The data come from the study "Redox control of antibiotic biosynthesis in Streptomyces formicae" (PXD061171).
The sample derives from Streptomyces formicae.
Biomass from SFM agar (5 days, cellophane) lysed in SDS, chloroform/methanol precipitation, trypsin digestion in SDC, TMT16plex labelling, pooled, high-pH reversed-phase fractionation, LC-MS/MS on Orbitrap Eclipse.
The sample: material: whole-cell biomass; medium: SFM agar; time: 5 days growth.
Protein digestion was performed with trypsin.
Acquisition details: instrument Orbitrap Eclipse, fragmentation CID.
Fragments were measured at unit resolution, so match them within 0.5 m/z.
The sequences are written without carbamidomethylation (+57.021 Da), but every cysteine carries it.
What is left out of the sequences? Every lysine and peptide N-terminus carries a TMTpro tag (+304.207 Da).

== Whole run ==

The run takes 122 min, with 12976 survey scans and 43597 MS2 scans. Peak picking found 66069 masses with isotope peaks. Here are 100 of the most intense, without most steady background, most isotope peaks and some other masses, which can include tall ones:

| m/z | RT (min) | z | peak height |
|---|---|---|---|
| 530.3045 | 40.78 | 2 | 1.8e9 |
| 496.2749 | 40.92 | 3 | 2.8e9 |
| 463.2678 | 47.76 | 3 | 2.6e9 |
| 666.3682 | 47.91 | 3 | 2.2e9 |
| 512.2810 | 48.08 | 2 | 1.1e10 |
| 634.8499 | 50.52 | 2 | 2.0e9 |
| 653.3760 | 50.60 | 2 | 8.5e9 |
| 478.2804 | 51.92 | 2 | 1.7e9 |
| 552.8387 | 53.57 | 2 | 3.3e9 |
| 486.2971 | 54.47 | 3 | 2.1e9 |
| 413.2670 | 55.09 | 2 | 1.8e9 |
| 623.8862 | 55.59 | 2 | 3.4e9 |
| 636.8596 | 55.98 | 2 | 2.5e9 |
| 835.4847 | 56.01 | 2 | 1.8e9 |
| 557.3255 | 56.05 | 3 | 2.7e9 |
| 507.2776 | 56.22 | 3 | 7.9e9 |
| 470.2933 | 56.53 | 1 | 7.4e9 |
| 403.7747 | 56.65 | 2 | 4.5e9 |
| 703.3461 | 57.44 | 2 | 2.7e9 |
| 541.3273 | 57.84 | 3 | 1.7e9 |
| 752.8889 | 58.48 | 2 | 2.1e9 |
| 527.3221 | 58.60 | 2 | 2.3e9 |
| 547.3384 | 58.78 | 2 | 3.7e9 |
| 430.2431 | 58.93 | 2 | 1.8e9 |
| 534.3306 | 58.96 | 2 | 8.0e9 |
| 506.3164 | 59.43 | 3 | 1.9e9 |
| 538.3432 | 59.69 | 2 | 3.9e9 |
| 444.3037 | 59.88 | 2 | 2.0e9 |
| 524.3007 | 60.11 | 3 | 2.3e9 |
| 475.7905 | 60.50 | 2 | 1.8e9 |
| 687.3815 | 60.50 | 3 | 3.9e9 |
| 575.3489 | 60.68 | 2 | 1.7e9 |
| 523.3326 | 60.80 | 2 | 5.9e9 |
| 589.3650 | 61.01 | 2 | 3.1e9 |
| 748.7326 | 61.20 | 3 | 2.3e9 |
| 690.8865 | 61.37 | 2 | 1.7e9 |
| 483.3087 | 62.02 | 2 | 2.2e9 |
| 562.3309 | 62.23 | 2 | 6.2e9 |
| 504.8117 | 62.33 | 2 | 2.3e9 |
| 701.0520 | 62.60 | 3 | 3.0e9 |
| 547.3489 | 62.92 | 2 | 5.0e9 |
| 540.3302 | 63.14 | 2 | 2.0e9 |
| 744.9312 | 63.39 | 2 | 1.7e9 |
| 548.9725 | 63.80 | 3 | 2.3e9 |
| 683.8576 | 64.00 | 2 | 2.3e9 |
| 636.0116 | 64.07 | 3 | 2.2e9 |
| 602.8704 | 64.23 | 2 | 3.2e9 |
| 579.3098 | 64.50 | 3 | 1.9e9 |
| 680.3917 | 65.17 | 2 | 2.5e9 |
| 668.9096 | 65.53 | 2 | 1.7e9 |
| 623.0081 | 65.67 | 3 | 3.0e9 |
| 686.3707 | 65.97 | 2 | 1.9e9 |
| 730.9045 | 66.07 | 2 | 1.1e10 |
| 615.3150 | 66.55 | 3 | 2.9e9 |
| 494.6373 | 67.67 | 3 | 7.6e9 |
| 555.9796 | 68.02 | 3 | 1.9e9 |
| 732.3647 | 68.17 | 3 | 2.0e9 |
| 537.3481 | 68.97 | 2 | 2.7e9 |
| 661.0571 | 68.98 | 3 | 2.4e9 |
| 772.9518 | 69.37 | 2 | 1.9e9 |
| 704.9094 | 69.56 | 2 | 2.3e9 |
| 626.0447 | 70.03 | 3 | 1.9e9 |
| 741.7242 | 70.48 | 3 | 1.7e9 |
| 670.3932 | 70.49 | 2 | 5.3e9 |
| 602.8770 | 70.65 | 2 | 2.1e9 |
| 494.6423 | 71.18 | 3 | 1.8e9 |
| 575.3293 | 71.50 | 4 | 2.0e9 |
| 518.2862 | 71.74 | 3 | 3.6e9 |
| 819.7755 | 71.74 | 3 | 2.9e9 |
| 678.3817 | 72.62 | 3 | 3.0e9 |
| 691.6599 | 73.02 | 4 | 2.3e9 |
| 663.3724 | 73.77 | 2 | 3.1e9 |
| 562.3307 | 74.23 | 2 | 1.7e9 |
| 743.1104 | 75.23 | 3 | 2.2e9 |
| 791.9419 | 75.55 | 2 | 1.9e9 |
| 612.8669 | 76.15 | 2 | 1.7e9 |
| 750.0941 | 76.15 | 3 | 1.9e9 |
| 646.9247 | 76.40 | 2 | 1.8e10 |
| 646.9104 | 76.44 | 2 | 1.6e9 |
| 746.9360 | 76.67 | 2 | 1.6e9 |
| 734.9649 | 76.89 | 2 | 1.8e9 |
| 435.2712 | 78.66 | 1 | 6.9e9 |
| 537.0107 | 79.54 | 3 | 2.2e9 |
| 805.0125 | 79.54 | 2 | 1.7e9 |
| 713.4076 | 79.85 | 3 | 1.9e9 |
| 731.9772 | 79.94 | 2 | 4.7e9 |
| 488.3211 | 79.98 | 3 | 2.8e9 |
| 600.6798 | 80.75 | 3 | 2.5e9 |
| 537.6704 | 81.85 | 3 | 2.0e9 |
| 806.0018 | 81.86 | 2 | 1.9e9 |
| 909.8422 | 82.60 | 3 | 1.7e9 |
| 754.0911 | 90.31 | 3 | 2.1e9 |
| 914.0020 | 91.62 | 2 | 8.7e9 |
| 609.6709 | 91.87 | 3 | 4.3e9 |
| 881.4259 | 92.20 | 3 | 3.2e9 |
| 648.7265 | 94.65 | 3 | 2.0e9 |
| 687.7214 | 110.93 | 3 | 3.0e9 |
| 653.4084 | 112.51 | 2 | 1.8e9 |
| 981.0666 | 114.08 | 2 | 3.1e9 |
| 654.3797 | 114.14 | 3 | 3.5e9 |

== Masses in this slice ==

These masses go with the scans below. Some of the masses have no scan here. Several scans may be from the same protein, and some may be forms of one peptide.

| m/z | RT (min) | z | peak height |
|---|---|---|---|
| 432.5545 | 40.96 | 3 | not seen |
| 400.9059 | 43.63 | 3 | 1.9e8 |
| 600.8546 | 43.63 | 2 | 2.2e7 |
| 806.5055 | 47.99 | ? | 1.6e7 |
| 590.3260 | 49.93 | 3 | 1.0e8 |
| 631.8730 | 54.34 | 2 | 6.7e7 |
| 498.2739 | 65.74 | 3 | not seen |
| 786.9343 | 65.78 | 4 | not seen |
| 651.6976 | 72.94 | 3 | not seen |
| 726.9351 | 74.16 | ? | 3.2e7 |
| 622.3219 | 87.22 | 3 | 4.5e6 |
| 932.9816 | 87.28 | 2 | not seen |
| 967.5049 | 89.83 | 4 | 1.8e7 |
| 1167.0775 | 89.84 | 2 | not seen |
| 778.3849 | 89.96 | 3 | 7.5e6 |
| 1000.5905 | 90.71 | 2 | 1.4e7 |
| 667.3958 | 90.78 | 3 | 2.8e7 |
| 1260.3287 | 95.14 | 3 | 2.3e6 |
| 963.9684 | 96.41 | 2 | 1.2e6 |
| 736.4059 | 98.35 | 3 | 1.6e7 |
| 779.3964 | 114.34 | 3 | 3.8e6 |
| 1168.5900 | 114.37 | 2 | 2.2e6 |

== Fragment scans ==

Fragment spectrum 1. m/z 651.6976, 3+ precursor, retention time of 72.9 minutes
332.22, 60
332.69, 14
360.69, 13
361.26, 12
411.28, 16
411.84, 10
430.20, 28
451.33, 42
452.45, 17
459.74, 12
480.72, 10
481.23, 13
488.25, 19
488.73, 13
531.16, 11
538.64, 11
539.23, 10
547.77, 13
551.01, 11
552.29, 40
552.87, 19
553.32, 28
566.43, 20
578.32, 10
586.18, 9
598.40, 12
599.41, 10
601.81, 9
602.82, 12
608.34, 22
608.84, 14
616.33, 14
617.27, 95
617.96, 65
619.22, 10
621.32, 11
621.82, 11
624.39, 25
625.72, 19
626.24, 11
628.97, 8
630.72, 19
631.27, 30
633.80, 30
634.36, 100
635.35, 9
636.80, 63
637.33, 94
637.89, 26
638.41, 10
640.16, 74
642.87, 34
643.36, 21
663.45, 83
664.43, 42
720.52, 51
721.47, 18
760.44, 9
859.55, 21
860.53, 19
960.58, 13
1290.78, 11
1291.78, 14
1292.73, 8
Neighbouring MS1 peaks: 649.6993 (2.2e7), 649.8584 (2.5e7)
What each peak is:
y1 +K: 451.33
y2 +D: 566.43
y3 +P: 663.45
y3(2+): 332.22
y4 +G: 720.52
y5(2+) +T: 411.28
y8(2+) +TGD: 547.77
b4: 760.44
b5 +V: 859.55
b6 +T: 960.58
b9(2+) +GDT: 617.27
b10 +G: 1290.78
b9-H2O(2+): 608.34
b10-H2O(2+): 636.80
y1 M+1: 452.45
y3 M+1: 664.43
y4 M+1: 721.47
Proposed peptide: LLDNVTGDTGPDK - 99%
Source protein: Putative large multi-functional protein (KY5_0679, A0A291Q2I4)

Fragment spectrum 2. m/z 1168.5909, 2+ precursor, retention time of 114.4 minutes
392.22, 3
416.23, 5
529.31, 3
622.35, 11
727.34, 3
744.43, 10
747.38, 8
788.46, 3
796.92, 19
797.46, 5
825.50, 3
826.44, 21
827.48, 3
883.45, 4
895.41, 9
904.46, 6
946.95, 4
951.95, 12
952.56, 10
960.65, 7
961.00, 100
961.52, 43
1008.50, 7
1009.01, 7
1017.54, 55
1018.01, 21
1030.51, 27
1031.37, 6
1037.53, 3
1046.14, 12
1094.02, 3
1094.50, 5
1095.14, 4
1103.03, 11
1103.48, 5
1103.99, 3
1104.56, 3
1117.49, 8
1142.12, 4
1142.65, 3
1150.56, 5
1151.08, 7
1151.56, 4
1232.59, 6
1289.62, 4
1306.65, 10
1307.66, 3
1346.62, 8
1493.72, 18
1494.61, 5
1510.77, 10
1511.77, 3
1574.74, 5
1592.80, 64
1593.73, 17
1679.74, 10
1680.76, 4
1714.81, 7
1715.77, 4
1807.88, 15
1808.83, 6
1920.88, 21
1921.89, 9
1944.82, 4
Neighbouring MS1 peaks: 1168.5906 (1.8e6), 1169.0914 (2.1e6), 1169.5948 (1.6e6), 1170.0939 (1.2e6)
What each peak is:
y4: 416.23
y5 +I: 529.31
y7 +SQ: 744.43
y12: 1306.65
y14 +GF: 1510.77
y16 +GF: 1714.81
y18 +TE: 1944.82
b1 +S: 392.22
b3 +TE: 622.35
b5 +GF: 826.44
b6 +G: 883.45
b7 +F: 1030.51
b8 +S: 1117.49
b9 +D: 1232.59
b10 +N: 1346.62
b11 +F: 1493.72
b12 +V: 1592.80
b13 +S: 1679.74
b14 +Q: 1807.88
b15 +I: 1920.88
y7-NH3: 727.34
y8-H2O: 825.50
y12-NH3: 1289.62
b12-H2O: 1574.74
b5 M+1: 827.48
b7 M+1: 1031.37
y12 M+1: 1307.66
b11 M+1: 1494.61
y14 M+1: 1511.77
b12 M+1: 1593.73
b13 M+1: 1680.76
y16 M+1: 1715.77
b14 M+1: 1808.83
b15 M+1: 1921.89
Proposed peptide: STEGFGFSDNFVSQIIGNL - 99%
Source protein: Putative large multi-functional protein (KY5_0679, A0A291Q2I4)

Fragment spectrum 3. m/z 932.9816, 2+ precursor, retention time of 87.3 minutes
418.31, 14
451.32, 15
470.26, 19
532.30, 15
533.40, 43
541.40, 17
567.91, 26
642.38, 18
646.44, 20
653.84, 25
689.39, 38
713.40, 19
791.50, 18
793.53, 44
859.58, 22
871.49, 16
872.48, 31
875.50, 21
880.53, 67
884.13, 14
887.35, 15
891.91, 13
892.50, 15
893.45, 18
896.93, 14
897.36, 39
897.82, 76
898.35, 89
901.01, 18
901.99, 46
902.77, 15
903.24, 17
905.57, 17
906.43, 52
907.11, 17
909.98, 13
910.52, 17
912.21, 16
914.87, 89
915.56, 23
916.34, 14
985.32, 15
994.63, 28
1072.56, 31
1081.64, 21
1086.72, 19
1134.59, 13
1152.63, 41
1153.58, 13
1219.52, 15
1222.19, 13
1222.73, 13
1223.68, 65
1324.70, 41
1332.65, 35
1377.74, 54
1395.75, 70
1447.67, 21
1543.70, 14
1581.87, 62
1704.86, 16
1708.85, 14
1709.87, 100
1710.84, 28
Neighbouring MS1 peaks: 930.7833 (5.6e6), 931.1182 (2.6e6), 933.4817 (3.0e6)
What each peak is:
y3 +WQH: 470.26
y4 +A: 541.40
y5 +T: 642.38
y6 +A: 713.40
y8 +SA: 871.49
y11 +SGG: 1072.56
y12 +F: 1219.52
y13 +L: 1332.65
y14 +D: 1447.67
b1 +I: 418.31
b2 +D: 533.40
b3 +L: 646.44
b4 +F: 793.53
b5 +S: 880.53
b7 +GG: 994.63
b8 +S: 1081.64
b9 +A: 1152.63
b10 +A: 1223.68
b11 +T: 1324.70
b12 +A: 1395.75
b13 +W: 1581.87
b14 +Q: 1709.87
y9-H2O: 910.52
b9-H2O: 1134.59
b12-H2O: 1377.74
b9 M+1: 1153.58
b14 M+1: 1710.84
Proposed peptide: IDLFSGGSAATAWQH - 99%
Source protein: Putative large multi-functional protein (KY5_0679, A0A291Q2I4)

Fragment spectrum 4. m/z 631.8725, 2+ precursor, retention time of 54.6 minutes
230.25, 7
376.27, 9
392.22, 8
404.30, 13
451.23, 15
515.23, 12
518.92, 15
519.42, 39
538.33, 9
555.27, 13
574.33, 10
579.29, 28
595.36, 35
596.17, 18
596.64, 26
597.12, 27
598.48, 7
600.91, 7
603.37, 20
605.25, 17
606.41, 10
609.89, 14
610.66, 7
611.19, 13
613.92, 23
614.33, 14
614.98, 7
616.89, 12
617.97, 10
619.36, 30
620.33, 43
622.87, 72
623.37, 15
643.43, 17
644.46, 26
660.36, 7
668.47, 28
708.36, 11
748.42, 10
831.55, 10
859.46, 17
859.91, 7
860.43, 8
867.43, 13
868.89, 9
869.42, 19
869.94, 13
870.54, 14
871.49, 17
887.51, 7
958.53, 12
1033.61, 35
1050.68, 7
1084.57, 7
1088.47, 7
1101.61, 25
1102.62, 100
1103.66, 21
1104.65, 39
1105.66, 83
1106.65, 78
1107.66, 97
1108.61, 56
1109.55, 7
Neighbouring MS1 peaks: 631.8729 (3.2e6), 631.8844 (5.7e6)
What each peak is:
y6: 644.46
y9 +GAD: 887.51
b1 +A: 376.27
b4 +GAD: 619.36
b6 +IV: 831.55
b9 +VTG: 1088.47
y9-H2O: 869.42
precursor-H2O(2+): 622.87
Proposed peptide: AGADIVVTGR - 55%
Source protein: Exopolyphosphatase (KY5_3584c, A0A291QAE6), if the peptide is right

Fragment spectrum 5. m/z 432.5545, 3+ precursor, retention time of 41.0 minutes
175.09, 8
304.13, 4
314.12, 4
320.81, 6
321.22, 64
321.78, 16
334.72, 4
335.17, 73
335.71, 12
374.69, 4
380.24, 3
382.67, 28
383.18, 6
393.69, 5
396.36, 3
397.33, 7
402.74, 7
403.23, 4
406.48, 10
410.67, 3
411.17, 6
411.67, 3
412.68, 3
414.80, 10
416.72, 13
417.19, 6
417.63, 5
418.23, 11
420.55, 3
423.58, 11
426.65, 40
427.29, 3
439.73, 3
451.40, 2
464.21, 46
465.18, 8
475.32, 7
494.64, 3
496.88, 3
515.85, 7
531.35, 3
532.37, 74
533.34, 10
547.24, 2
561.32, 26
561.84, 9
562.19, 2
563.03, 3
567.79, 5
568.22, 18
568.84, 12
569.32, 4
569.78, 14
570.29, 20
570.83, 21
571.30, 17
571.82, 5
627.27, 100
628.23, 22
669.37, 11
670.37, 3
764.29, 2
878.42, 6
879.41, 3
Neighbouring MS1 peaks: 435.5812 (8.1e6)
What each peak is:
y1 +R: 175.09
y2 +E: 304.13
y3 +C: 464.21
y4 +Y: 627.27
y4(2+): 314.12
y5 +H: 764.29
y5(2+): 382.67
y6(2+) +G: 411.17
y7 +G: 878.42
y7(2+): 439.73
b1 +L: 418.23
b2 +G: 475.32
b3 +G: 532.37
b4 +H: 669.37
b4(2+): 335.17
b5(2+) +Y: 416.72
b6(2+) +C: 496.88
b7(2+) +E: 561.32
precursor-H2O(3+): 426.65
y3 M+1: 465.18
b3 M+1: 533.34
y4 M+1: 628.23
b4 M+1: 670.37
y7 M+1: 879.41
Proposed peptide: LGGHYCER - 99%
Source protein: Tetratricopeptide repeat protein (KY5_5618c, A0A291QGJ7)

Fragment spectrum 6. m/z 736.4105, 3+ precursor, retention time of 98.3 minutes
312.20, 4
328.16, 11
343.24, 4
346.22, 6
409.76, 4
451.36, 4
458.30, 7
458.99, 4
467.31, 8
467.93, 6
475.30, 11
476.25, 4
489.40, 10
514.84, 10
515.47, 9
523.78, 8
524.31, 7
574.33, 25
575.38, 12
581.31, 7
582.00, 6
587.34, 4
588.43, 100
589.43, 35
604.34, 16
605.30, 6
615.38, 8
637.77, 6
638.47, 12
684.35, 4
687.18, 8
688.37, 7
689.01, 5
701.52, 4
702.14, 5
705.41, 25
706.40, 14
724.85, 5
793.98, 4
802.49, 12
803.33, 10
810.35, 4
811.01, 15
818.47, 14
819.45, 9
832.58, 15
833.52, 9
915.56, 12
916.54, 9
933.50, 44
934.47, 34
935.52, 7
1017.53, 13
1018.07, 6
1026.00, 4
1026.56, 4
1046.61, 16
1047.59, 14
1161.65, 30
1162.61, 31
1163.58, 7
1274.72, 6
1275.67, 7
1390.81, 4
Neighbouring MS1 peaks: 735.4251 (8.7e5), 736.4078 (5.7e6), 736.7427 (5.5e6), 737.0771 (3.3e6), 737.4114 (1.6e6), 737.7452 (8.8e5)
What each peak is:
y2 +HR: 312.20
y3 +Y: 475.30
y4 +E: 604.34
y5 +T: 705.41
y6 +L: 818.47
y6(2+): 409.76
y7 +D: 933.50
y8 +I: 1046.61
y8(2+): 523.78
y9 +D: 1161.65
b2 +LA: 489.40
b3 +V: 588.43
b5 +PF: 832.58
b12(2+): 802.49
b15(2+) +EYH: 1017.53
y4-NH3: 587.34
b6-H2O or y7-H2O: 915.56
y3 M+1: 476.25
b3 M+1: 589.43
y4 M+1: 605.30
y5 M+1: 706.40
y6 M+1: 819.45
b5 M+1: 833.52
y7 M+1: 934.47
Proposed peptide: LAVPFTIDIDLTEYHR - 90%
Source protein: Putative restriction endonuclease domain-containing protein (KY5_4144c, A0A291QC17)

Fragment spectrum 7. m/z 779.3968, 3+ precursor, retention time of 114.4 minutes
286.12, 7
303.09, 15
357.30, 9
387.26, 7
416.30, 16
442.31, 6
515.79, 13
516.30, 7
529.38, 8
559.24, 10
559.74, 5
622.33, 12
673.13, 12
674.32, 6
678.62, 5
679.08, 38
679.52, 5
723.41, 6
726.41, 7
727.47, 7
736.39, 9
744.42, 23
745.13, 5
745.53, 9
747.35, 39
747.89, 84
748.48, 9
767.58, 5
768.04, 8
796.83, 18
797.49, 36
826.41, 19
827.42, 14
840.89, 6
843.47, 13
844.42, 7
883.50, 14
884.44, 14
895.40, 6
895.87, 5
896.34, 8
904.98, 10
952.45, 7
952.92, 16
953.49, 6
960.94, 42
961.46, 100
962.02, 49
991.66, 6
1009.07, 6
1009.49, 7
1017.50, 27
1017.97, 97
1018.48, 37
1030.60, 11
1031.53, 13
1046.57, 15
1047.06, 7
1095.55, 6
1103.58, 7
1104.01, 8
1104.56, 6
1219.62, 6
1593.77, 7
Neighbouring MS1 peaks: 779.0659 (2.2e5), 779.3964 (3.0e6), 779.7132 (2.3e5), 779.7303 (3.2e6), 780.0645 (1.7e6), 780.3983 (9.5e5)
Same neutral mass as scan 2, at another charge and at about the same time. Recurring here: scan 2's b3, b5, b6, b7, y4, y5 and y7.
What each peak is:
y3 +GNL: 303.09
y4 +I: 416.30
y5 +I: 529.38
y7 +SQ: 744.42
y8 +V: 843.47
y11 +DNF: 1219.62
b3 +STE: 622.33
b5 +GF: 826.41
b6 +G: 883.50
b7 +F: 1030.60
b7(2+): 515.79
b8(2+) +S: 559.24
b11(2+) +DNF: 747.35
b12(2+) +V: 796.83
b13(2+) +S: 840.89
b15(2+) +QI: 961.46
b16(2+) +I: 1017.97
y3-NH3: 286.12
y7-H2O: 726.41
b14-H2O(2+): 895.40
y8 M+1: 844.42
Proposed peptide: STEGFGFSDNFVSQIIGNL - 90%
Source protein: Putative large multi-functional protein (KY5_0679, A0A291Q2I4)

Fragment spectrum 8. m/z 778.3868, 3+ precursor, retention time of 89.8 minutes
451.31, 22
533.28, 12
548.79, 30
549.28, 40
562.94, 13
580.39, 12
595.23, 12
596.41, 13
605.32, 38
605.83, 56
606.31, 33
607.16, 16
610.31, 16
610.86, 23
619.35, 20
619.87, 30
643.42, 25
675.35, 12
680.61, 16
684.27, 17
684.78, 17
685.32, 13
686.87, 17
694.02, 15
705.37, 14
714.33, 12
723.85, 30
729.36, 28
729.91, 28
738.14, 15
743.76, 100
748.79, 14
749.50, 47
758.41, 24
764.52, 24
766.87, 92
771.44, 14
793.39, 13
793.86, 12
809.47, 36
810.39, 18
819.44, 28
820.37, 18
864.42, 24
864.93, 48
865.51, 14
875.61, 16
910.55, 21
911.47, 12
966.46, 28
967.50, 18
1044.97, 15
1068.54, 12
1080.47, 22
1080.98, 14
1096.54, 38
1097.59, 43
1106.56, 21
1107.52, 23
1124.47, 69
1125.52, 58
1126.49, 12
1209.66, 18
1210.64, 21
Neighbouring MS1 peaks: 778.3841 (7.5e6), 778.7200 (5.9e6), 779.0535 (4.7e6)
What each peak is:
y5: 606.31
y6 +V: 705.37
y7 +N: 819.44
y8 +F: 966.46
y10 +GT: 1124.47
y10(2+): 562.94
y11(2+) +L: 619.35
b2 +LD: 533.28
b4 +FE: 809.47
b5 +T: 910.55
b7 +N(+0.98)A: 1096.54
b8 +L: 1209.66
b10(2+) +GT: 684.27
b13(2+) +FNV: 864.93
b16(2+) +CEA: 1044.97
y10-NH3: 1107.52
a7: 1068.54
y5 M+1: 607.16
b4 M+1: 810.39
y7 M+1: 820.37
b5 M+1: 911.47
y8 M+1: 967.50
y10 M+1: 1125.52
Proposed peptide: LDFETN(+0.98)ALGTFNVCEAAR - 90%
Source protein: UDP-glucose 4-epimerase (KY5_0698, A0A291Q2K6)

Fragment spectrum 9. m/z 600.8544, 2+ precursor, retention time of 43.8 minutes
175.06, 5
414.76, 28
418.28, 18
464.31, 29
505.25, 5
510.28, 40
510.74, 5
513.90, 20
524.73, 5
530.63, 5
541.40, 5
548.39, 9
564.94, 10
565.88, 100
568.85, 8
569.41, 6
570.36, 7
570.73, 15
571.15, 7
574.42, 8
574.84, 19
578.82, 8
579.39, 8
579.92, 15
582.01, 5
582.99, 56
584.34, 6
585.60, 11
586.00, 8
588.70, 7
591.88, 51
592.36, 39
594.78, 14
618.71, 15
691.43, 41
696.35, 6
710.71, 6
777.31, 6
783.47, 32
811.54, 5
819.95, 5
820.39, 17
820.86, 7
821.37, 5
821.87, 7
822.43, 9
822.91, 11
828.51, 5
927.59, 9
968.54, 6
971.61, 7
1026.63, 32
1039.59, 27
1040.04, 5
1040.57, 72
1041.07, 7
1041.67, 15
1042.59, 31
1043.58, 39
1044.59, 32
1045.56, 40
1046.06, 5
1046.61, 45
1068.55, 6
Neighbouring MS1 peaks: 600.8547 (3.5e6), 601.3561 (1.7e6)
What each peak is:
y1 +R: 175.06
y4 +HVV: 510.28
y6 +GE: 696.35
y7 +S: 783.47
b1 +L: 418.28
b2 +S: 505.25
b4 +GE: 691.43
b5 +H: 828.51
b5(2+): 414.76
b6 +V: 927.59
b6(2+): 464.31
b7 +V: 1026.63
b7(2+): 513.90
precursor-H2O(2+): 591.88
Proposed peptide: LSGEHVVR - 99%
Source protein: UDP-glucose 4-epimerase (KY5_0698, A0A291Q2K6)

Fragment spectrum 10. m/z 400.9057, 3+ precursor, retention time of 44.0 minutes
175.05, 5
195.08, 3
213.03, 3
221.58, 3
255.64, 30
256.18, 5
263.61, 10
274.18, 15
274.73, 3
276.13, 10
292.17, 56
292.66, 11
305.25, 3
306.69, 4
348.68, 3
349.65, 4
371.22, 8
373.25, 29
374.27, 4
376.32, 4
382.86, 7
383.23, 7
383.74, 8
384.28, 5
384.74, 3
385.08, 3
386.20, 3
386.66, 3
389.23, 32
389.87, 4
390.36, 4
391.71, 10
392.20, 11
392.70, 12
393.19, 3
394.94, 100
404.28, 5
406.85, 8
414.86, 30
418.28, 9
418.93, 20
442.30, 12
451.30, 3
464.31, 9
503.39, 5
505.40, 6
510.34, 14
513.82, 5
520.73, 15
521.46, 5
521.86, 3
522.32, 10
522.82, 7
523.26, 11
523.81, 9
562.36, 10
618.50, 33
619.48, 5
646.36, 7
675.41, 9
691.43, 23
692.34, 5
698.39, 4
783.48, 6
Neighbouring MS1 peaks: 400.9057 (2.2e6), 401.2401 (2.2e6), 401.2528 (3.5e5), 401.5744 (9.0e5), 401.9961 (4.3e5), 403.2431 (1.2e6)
The same neutral mass as scan 9, in a different charge state and at about the same time. Recurring here: that scan's b2, b4, b5(2+), b6(2+), b7(2+), y1, y4 and y7.
What each peak is:
y1 +R: 175.05
y2 +V: 274.18
y3 +V: 373.25
y4 +H: 510.34
y4(2+): 255.64
y6(2+) +GE: 348.68
y7 +S: 783.48
y7(2+): 392.70
b1 +L: 418.28
b2 +S: 505.40
b3 +G: 562.36
b4 +E: 691.43
b5(2+) +H: 414.86
b6(2+) +V: 464.31
b7(2+) +V: 513.82
precursor-H2O(3+): 394.94
y3 M+1: 374.27
b4 M+1: 692.34
Proposed peptide: LSGEHVVR - 99%
Source protein: UDP-glucose 4-epimerase (KY5_0698, A0A291Q2K6)

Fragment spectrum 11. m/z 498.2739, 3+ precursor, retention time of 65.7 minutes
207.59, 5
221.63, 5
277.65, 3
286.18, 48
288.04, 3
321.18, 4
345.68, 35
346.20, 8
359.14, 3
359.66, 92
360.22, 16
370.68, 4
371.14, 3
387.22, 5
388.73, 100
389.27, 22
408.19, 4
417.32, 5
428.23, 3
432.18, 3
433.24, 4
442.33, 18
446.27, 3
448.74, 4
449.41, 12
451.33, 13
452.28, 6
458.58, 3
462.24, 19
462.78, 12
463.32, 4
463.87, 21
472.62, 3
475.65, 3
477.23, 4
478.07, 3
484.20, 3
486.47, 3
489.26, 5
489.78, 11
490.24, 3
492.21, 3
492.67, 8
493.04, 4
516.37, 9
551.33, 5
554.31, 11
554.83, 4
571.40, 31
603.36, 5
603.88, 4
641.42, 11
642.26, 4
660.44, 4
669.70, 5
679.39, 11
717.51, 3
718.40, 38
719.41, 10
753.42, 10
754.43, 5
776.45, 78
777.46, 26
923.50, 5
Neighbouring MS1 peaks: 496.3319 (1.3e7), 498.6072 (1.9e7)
What each peak is:
y3 +ELR: 417.32
y4 +H: 554.31
y5 +S: 641.42
y5(2+): 321.18
y6(2+) +V: 370.68
y7(2+) +D: 428.23
y7(3+): 286.18
b2 +FV: 551.33
b4 +SD: 753.42
b8(2+): 603.36
y8-H2O(2+): 462.78
y5 M+1: 642.26
b4 M+1: 754.43
Proposed peptide: FVSDVSHELR - 90%
Source protein: Sensor histidine kinase MtrB (KY5_3176c, A0A291Q9T3)

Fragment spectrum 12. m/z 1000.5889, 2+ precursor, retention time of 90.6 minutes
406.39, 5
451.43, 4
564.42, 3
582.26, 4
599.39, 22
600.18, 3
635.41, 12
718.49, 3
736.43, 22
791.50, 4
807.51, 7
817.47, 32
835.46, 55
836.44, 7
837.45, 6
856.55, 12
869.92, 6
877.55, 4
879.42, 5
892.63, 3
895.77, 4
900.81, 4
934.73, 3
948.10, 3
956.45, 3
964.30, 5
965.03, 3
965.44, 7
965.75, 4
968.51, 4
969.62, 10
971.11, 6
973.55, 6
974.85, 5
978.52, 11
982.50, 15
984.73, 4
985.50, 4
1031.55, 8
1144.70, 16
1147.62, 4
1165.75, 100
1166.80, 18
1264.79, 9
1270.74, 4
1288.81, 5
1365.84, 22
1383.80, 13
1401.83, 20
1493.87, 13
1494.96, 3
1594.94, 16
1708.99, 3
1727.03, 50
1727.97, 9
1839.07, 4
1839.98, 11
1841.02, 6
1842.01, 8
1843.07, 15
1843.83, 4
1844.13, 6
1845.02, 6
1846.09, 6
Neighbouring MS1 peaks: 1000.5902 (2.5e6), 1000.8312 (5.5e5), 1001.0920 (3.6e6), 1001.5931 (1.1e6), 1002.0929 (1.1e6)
What each peak is:
y5: 599.39
y8 +GSI: 856.55
y9 +L: 969.62
y11 +PV: 1165.75
y12 +V: 1264.79
y13 +T: 1365.84
y15 +GA: 1493.87
y16 +T: 1594.94
b1 +T: 406.39
b3 +TG: 564.42
b4 +A: 635.41
b5 +T: 736.43
b6 +V: 835.46
b8 +PV: 1031.55
b9 +L: 1144.70
b11 +GS: 1288.81
b12 +I: 1401.83
b15 +PID: 1727.03
y5-NH3: 582.26
y11-H2O: 1147.62
b5-H2O: 718.49
b6-H2O: 817.47
b11-H2O: 1270.74
b12-H2O: 1383.80
b15-H2O: 1708.99
a6: 807.51
b6 M+1: 836.44
y11 M+1: 1166.80
y15 M+1: 1494.96
b15 M+1: 1727.97
Proposed peptide: TTGATVPVLGSIPIDVR - 99%
Source protein: Iron-sulfur cluster carrier protein (KY5_5259c, A0A291QFI3)

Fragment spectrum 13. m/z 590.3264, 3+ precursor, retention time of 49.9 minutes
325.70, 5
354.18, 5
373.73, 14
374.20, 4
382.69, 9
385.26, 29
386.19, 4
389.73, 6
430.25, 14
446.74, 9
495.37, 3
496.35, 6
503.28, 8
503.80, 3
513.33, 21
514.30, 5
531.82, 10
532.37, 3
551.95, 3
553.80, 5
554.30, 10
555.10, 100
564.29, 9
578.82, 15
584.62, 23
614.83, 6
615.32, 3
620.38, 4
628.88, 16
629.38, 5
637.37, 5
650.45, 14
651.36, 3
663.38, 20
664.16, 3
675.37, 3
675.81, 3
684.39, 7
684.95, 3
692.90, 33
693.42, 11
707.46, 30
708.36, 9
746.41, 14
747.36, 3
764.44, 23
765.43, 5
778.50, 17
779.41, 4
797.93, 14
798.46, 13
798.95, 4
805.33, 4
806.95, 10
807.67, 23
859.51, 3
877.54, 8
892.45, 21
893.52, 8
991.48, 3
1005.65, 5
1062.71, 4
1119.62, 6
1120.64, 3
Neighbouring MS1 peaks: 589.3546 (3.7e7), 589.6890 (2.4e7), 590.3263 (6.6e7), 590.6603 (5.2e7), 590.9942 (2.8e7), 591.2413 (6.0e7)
What each peak is:
y3 +PLR: 385.26
y4 +Q: 513.33
y5 +H: 650.45
y5(2+): 325.70
y6 +G: 707.46
y6(2+): 354.18
y7 +A: 778.50
y7(2+): 389.73
y8 +N: 892.45
y8(2+): 446.74
y9 +L: 1005.65
y9(2+): 503.28
y10(2+) +T: 554.30
y13(2+) +GSV: 675.37
b3 +DGS: 564.29
b4 +V: 663.38
b5 +T: 764.44
b5(2+): 382.69
b6 +L: 877.54
b7 +N: 991.48
b8 +A: 1062.71
b8(2+): 531.82
b9 +G: 1119.62
b10(2+) +H: 628.88
b11(2+) +Q: 692.90
b13(2+) +PL: 797.93
y4-H2O: 495.37
b5-H2O: 746.41
b6-H2O: 859.51
precursor-H2O(3+): 584.62
y3 M+1: 386.19
y4 M+1: 514.30
y5 M+1: 651.36
y6 M+1: 708.36
b5-H2O M+1: 747.36
b5 M+1: 765.43
y7 M+1: 779.41
y8 M+1: 893.52
b9 M+1: 1120.64
Proposed peptide: DGSVTLNAGHQPLR - 99%
Source protein: Putative large multi-functional protein (KY5_0679, A0A291Q2I4)

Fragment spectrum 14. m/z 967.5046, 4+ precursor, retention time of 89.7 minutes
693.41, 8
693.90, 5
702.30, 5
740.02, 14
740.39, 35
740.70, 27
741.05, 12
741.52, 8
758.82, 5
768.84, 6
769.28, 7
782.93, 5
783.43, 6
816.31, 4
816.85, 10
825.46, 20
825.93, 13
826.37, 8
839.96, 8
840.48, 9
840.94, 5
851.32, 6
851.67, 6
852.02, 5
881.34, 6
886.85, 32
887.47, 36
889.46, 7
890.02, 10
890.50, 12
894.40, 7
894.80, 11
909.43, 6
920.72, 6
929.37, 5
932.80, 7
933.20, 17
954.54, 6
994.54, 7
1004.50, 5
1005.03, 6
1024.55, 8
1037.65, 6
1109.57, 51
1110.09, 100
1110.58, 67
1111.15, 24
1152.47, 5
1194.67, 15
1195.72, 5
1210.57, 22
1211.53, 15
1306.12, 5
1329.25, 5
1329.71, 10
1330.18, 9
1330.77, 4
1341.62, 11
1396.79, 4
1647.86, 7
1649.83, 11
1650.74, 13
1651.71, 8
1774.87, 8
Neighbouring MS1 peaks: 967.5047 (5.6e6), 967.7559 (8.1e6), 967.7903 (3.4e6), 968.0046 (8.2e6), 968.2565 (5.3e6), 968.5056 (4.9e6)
What each peak is:
y5: 932.80
y17(2+): 1110.09
y19(2+) +GL: 1194.67
y22(2+) +PGD: 1329.71
y22(3+): 886.85
b5: 881.34
b6 +L: 994.54
b8 +DT: 1210.57
b13: 1649.83
b13(2+): 825.46
y17(3+) or b11(2+): 740.39
b8 M+1: 1211.53
b13 M+1: 1650.74
Proposed peptide: ECEGTLDTPGDGLPLTEVNPGYTLTDLRPK - 90%
Source protein: Putative large multi-functional protein (KY5_0679, A0A291Q2I4)

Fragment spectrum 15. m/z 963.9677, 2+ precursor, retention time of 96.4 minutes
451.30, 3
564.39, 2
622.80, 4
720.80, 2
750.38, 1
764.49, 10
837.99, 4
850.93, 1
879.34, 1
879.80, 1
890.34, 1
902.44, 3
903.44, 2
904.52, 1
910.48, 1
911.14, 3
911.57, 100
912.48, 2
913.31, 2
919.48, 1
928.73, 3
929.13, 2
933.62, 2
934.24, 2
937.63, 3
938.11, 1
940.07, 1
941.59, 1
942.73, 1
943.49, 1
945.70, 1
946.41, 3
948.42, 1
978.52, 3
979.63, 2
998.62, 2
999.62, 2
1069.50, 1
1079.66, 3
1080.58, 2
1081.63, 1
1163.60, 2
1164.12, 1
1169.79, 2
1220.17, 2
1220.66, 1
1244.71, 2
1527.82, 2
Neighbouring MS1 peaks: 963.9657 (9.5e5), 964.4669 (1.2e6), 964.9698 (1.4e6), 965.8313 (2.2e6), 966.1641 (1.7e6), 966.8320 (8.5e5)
What each peak is: none
Proposed peptide: none found

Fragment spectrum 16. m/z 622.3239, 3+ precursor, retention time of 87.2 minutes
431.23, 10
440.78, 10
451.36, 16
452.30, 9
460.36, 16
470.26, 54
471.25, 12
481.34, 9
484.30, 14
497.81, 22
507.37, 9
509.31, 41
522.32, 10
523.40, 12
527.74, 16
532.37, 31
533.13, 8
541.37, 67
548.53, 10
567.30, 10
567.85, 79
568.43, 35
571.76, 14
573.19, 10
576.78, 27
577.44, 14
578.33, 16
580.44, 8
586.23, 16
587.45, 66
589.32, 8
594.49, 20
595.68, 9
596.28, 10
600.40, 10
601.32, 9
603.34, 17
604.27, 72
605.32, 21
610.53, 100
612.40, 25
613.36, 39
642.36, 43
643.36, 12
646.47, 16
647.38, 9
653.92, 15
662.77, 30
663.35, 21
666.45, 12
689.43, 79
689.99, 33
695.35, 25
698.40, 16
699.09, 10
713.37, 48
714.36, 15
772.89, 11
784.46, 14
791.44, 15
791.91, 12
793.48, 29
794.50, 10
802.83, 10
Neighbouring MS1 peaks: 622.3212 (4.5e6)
The same neutral mass as scan 3, in a different charge state and at about the same time. The peaks in common include that scan's b3, b4, y3, y5 and y6.
What each peak is:
y3 +WQH: 470.26
y5 +TA: 642.36
y6 +A: 713.37
y7 +A: 784.46
y12(2+): 610.53
b3 +IDL: 646.47
b4 +F: 793.48
b7(2+) +SGG: 497.81
b10(2+) +SAA: 612.40
b11(2+) +T: 662.77
b12(2+) +A: 698.40
b13(2+) +W: 791.44
y6-H2O: 695.35
b8-H2O(2+): 532.37
b9-H2O(2+): 567.85
b12-H2O(2+): 689.43
y4 or b8(2+): 541.37
y3 M+1: 471.25
y5 M+1: 643.36
y6 M+1: 714.36
b4 M+1: 794.50
Proposed peptide: IDLFSGGSAATAWQH - 99%
Source protein: Putative large multi-functional protein (KY5_0679, A0A291Q2I4)

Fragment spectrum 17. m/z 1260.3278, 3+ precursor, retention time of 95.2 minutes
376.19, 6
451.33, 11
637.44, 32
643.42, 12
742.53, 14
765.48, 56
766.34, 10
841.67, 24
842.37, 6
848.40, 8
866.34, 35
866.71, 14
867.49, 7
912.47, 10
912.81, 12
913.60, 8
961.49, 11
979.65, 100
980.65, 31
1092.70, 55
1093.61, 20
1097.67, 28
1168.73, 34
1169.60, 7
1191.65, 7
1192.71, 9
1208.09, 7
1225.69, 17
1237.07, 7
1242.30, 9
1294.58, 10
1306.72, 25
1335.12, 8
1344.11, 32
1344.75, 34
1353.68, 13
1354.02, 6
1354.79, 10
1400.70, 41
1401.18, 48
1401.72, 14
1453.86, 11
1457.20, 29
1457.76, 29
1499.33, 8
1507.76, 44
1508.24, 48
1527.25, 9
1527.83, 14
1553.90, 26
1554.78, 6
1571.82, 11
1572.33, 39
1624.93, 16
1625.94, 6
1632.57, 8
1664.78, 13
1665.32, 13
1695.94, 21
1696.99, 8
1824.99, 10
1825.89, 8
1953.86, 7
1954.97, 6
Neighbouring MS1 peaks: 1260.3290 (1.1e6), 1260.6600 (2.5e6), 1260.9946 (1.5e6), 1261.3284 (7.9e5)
What each peak is:
y1 +K: 451.33
y13(2+): 842.37
y27(2+): 1507.76
y28(2+) +Q(+0.98): 1571.82
b4: 765.48
b11: 1453.86
b30(2+): 1664.78
y15-NH3: 1824.99
y15-H2O(2+): 912.47
b27-H2O(2+): 1457.76
b4 M+1: 766.34
y15-NH3 M+1: 1825.89
Proposed peptide: M(+15.99)IAQ(+0.98)YAVAGARDGLVVGTDHAAEAVSGFFTK isolated at M+1 - 20%; alternatively AEIARWTAAMIASGERMDFSSLSRPTADK isolated at M+2 - 5%; alternatively M(+15.99)IAQYAVAGARDGLVVGTDHAAEAVSGFFTK isolated at M+2 - 5%
Source protein: NH(3)-dependent NAD(+) synthetase (nadE, A0A291QJS4), if the peptide is right

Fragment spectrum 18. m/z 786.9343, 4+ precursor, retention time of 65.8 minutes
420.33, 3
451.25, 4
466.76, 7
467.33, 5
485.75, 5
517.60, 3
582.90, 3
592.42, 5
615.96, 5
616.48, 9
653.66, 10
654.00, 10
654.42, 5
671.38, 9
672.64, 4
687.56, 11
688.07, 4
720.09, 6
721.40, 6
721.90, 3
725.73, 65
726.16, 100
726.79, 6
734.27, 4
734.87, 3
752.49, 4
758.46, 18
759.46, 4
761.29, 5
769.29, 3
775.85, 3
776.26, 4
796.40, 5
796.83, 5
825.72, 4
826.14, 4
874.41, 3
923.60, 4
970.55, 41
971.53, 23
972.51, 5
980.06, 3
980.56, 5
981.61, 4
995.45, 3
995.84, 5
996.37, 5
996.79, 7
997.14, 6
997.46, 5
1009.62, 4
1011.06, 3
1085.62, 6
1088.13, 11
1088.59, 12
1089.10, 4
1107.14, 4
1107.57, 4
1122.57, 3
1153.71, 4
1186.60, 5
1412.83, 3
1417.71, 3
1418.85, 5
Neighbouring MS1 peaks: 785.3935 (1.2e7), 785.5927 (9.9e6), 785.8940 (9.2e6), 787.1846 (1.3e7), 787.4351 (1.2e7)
What each peak is:
y7: 671.38
y8 +S: 758.46
y10 +PD: 970.55
y10(2+): 485.75
y11 +D: 1085.62
y12 +T: 1186.60
y19(2+): 1107.14
b6(2+): 466.76
b12(2+): 923.60
b12(3+): 616.48
b13(3+) +L: 654.00
b14(3+) +T: 687.56
b15(2+) +D: 1088.59
b15(3+): 726.16
y8 M+1: 759.46
y10 M+1: 971.53
Proposed peptide: LREGGDEGKPVVLTDPDSPAGSALR - 90%
Source protein: Iron-sulfur cluster carrier protein (KY5_5259c, A0A291QFI3)

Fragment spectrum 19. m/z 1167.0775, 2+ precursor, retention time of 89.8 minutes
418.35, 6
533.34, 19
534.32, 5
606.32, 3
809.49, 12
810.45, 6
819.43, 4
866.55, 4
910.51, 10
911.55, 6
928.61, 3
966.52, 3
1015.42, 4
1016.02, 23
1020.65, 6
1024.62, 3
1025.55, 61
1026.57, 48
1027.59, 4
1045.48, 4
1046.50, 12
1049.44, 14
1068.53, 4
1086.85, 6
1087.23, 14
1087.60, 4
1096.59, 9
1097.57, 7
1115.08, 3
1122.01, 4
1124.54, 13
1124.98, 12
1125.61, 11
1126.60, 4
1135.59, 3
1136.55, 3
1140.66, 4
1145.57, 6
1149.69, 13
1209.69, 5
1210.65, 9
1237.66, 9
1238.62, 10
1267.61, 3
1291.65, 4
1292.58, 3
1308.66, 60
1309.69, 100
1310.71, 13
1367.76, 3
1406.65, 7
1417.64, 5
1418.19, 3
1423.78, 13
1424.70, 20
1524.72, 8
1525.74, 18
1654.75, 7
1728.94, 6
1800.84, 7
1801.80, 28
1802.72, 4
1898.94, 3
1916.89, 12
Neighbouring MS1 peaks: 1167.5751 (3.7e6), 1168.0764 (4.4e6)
Same neutral mass as scan 8, in a different charge state and at about the same time. Recurring here: that scan's b4, b5, b7, b8, y5, y7, y8 and y10.
What each peak is:
y5: 606.32
y7 +NV: 819.43
y8 +F: 966.52
y10 +GT: 1124.54
y11 +L: 1237.66
y12 +A: 1308.66
y13 +N(+0.98): 1423.78
y14 +T: 1524.72
y16 +FE: 1800.84
b1 +L: 418.35
b2 +D: 533.34
b4 +FE: 809.49
b5 +T: 910.51
b6 +N(+0.98): 1025.55
b7 +A: 1096.59
b8 +L: 1209.69
b10 +GT: 1367.76
y9-H2O: 1049.44
y12-NH3: 1291.65
y13-NH3: 1406.65
y17-NH3: 1898.94
a7: 1068.53
a9: 1238.62
b4 M+1: 810.45
b5 M+1: 911.55
b6 M+1: 1026.57
b7 M+1: 1097.57
y12-NH3 M+1: 1292.58
Proposed peptide: LDFETN(+0.98)ALGTFNVCEAAR - 98%
Source protein: UDP-glucose 4-epimerase (KY5_0698, A0A291Q2K6)

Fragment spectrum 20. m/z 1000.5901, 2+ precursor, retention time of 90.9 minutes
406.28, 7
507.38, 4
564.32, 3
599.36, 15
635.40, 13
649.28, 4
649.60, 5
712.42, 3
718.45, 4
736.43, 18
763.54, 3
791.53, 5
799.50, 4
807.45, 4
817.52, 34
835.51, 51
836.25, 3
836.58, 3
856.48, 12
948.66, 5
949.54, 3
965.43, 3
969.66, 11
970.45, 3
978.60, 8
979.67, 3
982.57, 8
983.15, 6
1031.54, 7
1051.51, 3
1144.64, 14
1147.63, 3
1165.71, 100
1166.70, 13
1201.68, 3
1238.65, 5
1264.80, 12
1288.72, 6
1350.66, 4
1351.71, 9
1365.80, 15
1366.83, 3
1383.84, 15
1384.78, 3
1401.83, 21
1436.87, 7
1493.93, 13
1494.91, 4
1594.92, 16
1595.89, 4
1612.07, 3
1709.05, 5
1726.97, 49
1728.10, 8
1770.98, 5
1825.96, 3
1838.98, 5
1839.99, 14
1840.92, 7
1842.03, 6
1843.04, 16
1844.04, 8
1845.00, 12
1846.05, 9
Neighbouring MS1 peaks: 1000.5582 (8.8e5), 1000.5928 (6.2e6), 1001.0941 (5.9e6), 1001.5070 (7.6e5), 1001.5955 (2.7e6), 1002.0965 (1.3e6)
The same precursor as scan 12 and at about the same time. The peaks in common include scan 12's y5, y8, y9, y11, y12, y13, y15 and y16.
What each peak is:
y5: 599.36
y6 +I: 712.42
y7 +S: 799.50
y8 +G: 856.48
y9 +L: 969.66
y11 +PV: 1165.71
y12 +V: 1264.80
y13 +T: 1365.80
y14 +A: 1436.87
y15 +G: 1493.93
y16 +T: 1594.92
b1 +T: 406.28
b2 +T: 507.38
b3 +G: 564.32
b4 +A: 635.40
b5 +T: 736.43
b6 +V: 835.51
b8 +PV: 1031.54
b9 +L: 1144.64
b10 +G: 1201.68
b11 +S: 1288.72
b12 +I: 1401.83
b14 +PI: 1612.07
b15 +D: 1726.97
b16 +V: 1825.96
y11-H2O: 1147.63
b5-H2O: 718.45
b6-H2O: 817.52
b12-H2O: 1383.84
b15-H2O: 1709.05
a6: 807.45
y11 M+1: 1166.70
y13 M+1: 1366.83
b12-H2O M+1: 1384.78
y15 M+1: 1494.91
y16 M+1: 1595.89
b15 M+1: 1728.10
Proposed peptide: TTGATVPVLGSIPIDVR - 99%
Source protein: Iron-sulfur cluster carrier protein (KY5_5259c, A0A291QFI3)

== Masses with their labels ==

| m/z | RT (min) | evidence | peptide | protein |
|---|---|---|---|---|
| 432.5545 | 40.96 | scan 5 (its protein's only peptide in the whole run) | LGGHYCER | Tetratricopeptide repeat protein (A0A291QGJ7) (rests on one peptide) |
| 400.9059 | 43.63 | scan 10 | LSGEHVVR | UDP-glucose 4-epimerase (A0A291Q2K6) |
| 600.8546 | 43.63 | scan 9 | LSGEHVVR | UDP-glucose 4-epimerase (A0A291Q2K6) |
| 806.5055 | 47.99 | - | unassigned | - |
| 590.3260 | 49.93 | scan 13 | DGSVTLNAGHQPLR | Putative large multi-functional protein (A0A291Q2I4) |
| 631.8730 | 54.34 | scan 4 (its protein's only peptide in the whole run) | AGADIVVTGR (uncertain) | Exopolyphosphatase (A0A291QAE6), if the peptide is right (rests on one peptide) |
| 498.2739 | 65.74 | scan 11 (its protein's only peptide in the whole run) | FVSDVSHELR | Sensor histidine kinase MtrB (A0A291Q9T3) (rests on one peptide) |
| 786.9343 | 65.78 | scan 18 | LREGGDEGKPVVLTDPDSPAGSALR | Iron-sulfur cluster carrier protein (A0A291QFI3) |
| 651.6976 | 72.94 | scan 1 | LLDNVTGDTGPDK | Putative large multi-functional protein (A0A291Q2I4) |
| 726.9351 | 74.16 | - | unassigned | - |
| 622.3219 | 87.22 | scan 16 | IDLFSGGSAATAWQH | Putative large multi-functional protein (A0A291Q2I4) |
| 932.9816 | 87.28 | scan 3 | IDLFSGGSAATAWQH | Putative large multi-functional protein (A0A291Q2I4) |
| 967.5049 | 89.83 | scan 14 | ECEGTLDTPGDGLPLTEVNPGYTLTDLRPK | Putative large multi-functional protein (A0A291Q2I4) |
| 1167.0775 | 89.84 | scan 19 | LDFETN(+0.98)ALGTFNVCEAAR | UDP-glucose 4-epimerase (A0A291Q2K6) |
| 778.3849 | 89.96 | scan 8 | LDFETN(+0.98)ALGTFNVCEAAR | UDP-glucose 4-epimerase (A0A291Q2K6) |
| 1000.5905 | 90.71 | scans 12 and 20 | TTGATVPVLGSIPIDVR | Iron-sulfur cluster carrier protein (A0A291QFI3) |
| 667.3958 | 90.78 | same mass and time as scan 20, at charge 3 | TTGATVPVLGSIPIDVR | Iron-sulfur cluster carrier protein (A0A291QFI3) |
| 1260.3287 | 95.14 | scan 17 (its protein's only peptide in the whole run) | M(+15.99)IAQ(+0.98)YAVAGARDGLVVGTDHAAEAVSGFFTK isolated at M+1 (only a guess) | nadE, if the peptide is right (rests on one peptide) |
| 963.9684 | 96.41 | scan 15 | unassigned | - |
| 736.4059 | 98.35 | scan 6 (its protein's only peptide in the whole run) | LAVPFTIDIDLTEYHR | Putative restriction endonuclease domain-containing protein (A0A291QC17) (rests on one peptide) |
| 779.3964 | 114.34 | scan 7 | STEGFGFSDNFVSQIIGNL | Putative large multi-functional protein (A0A291Q2I4) |
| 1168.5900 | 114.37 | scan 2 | STEGFGFSDNFVSQIIGNL | Putative large multi-functional protein (A0A291Q2I4) |

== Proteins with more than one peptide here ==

- Scans 1, 2, 3, 7, 13, 14 and 16: 5 peptides of Putative large multi-functional protein (KY5_0679, A0A291Q2I4). These scans cover residues 73-91, 131-144, 192-221, 255-267 and 799-813 of its 993 residues.
- Scans 8, 9, 10 and 19: 2 peptides of UDP-glucose 4-epimerase (KY5_0698, A0A291Q2K6). These scans cover residues 104-121 and 162-169 of its 340 residues.
- Scans 12, 18 and 20: 2 peptides of Iron-sulfur cluster carrier protein (KY5_5259c, A0A291QFI3). These scans cover residues 310-351 of its 377 residues.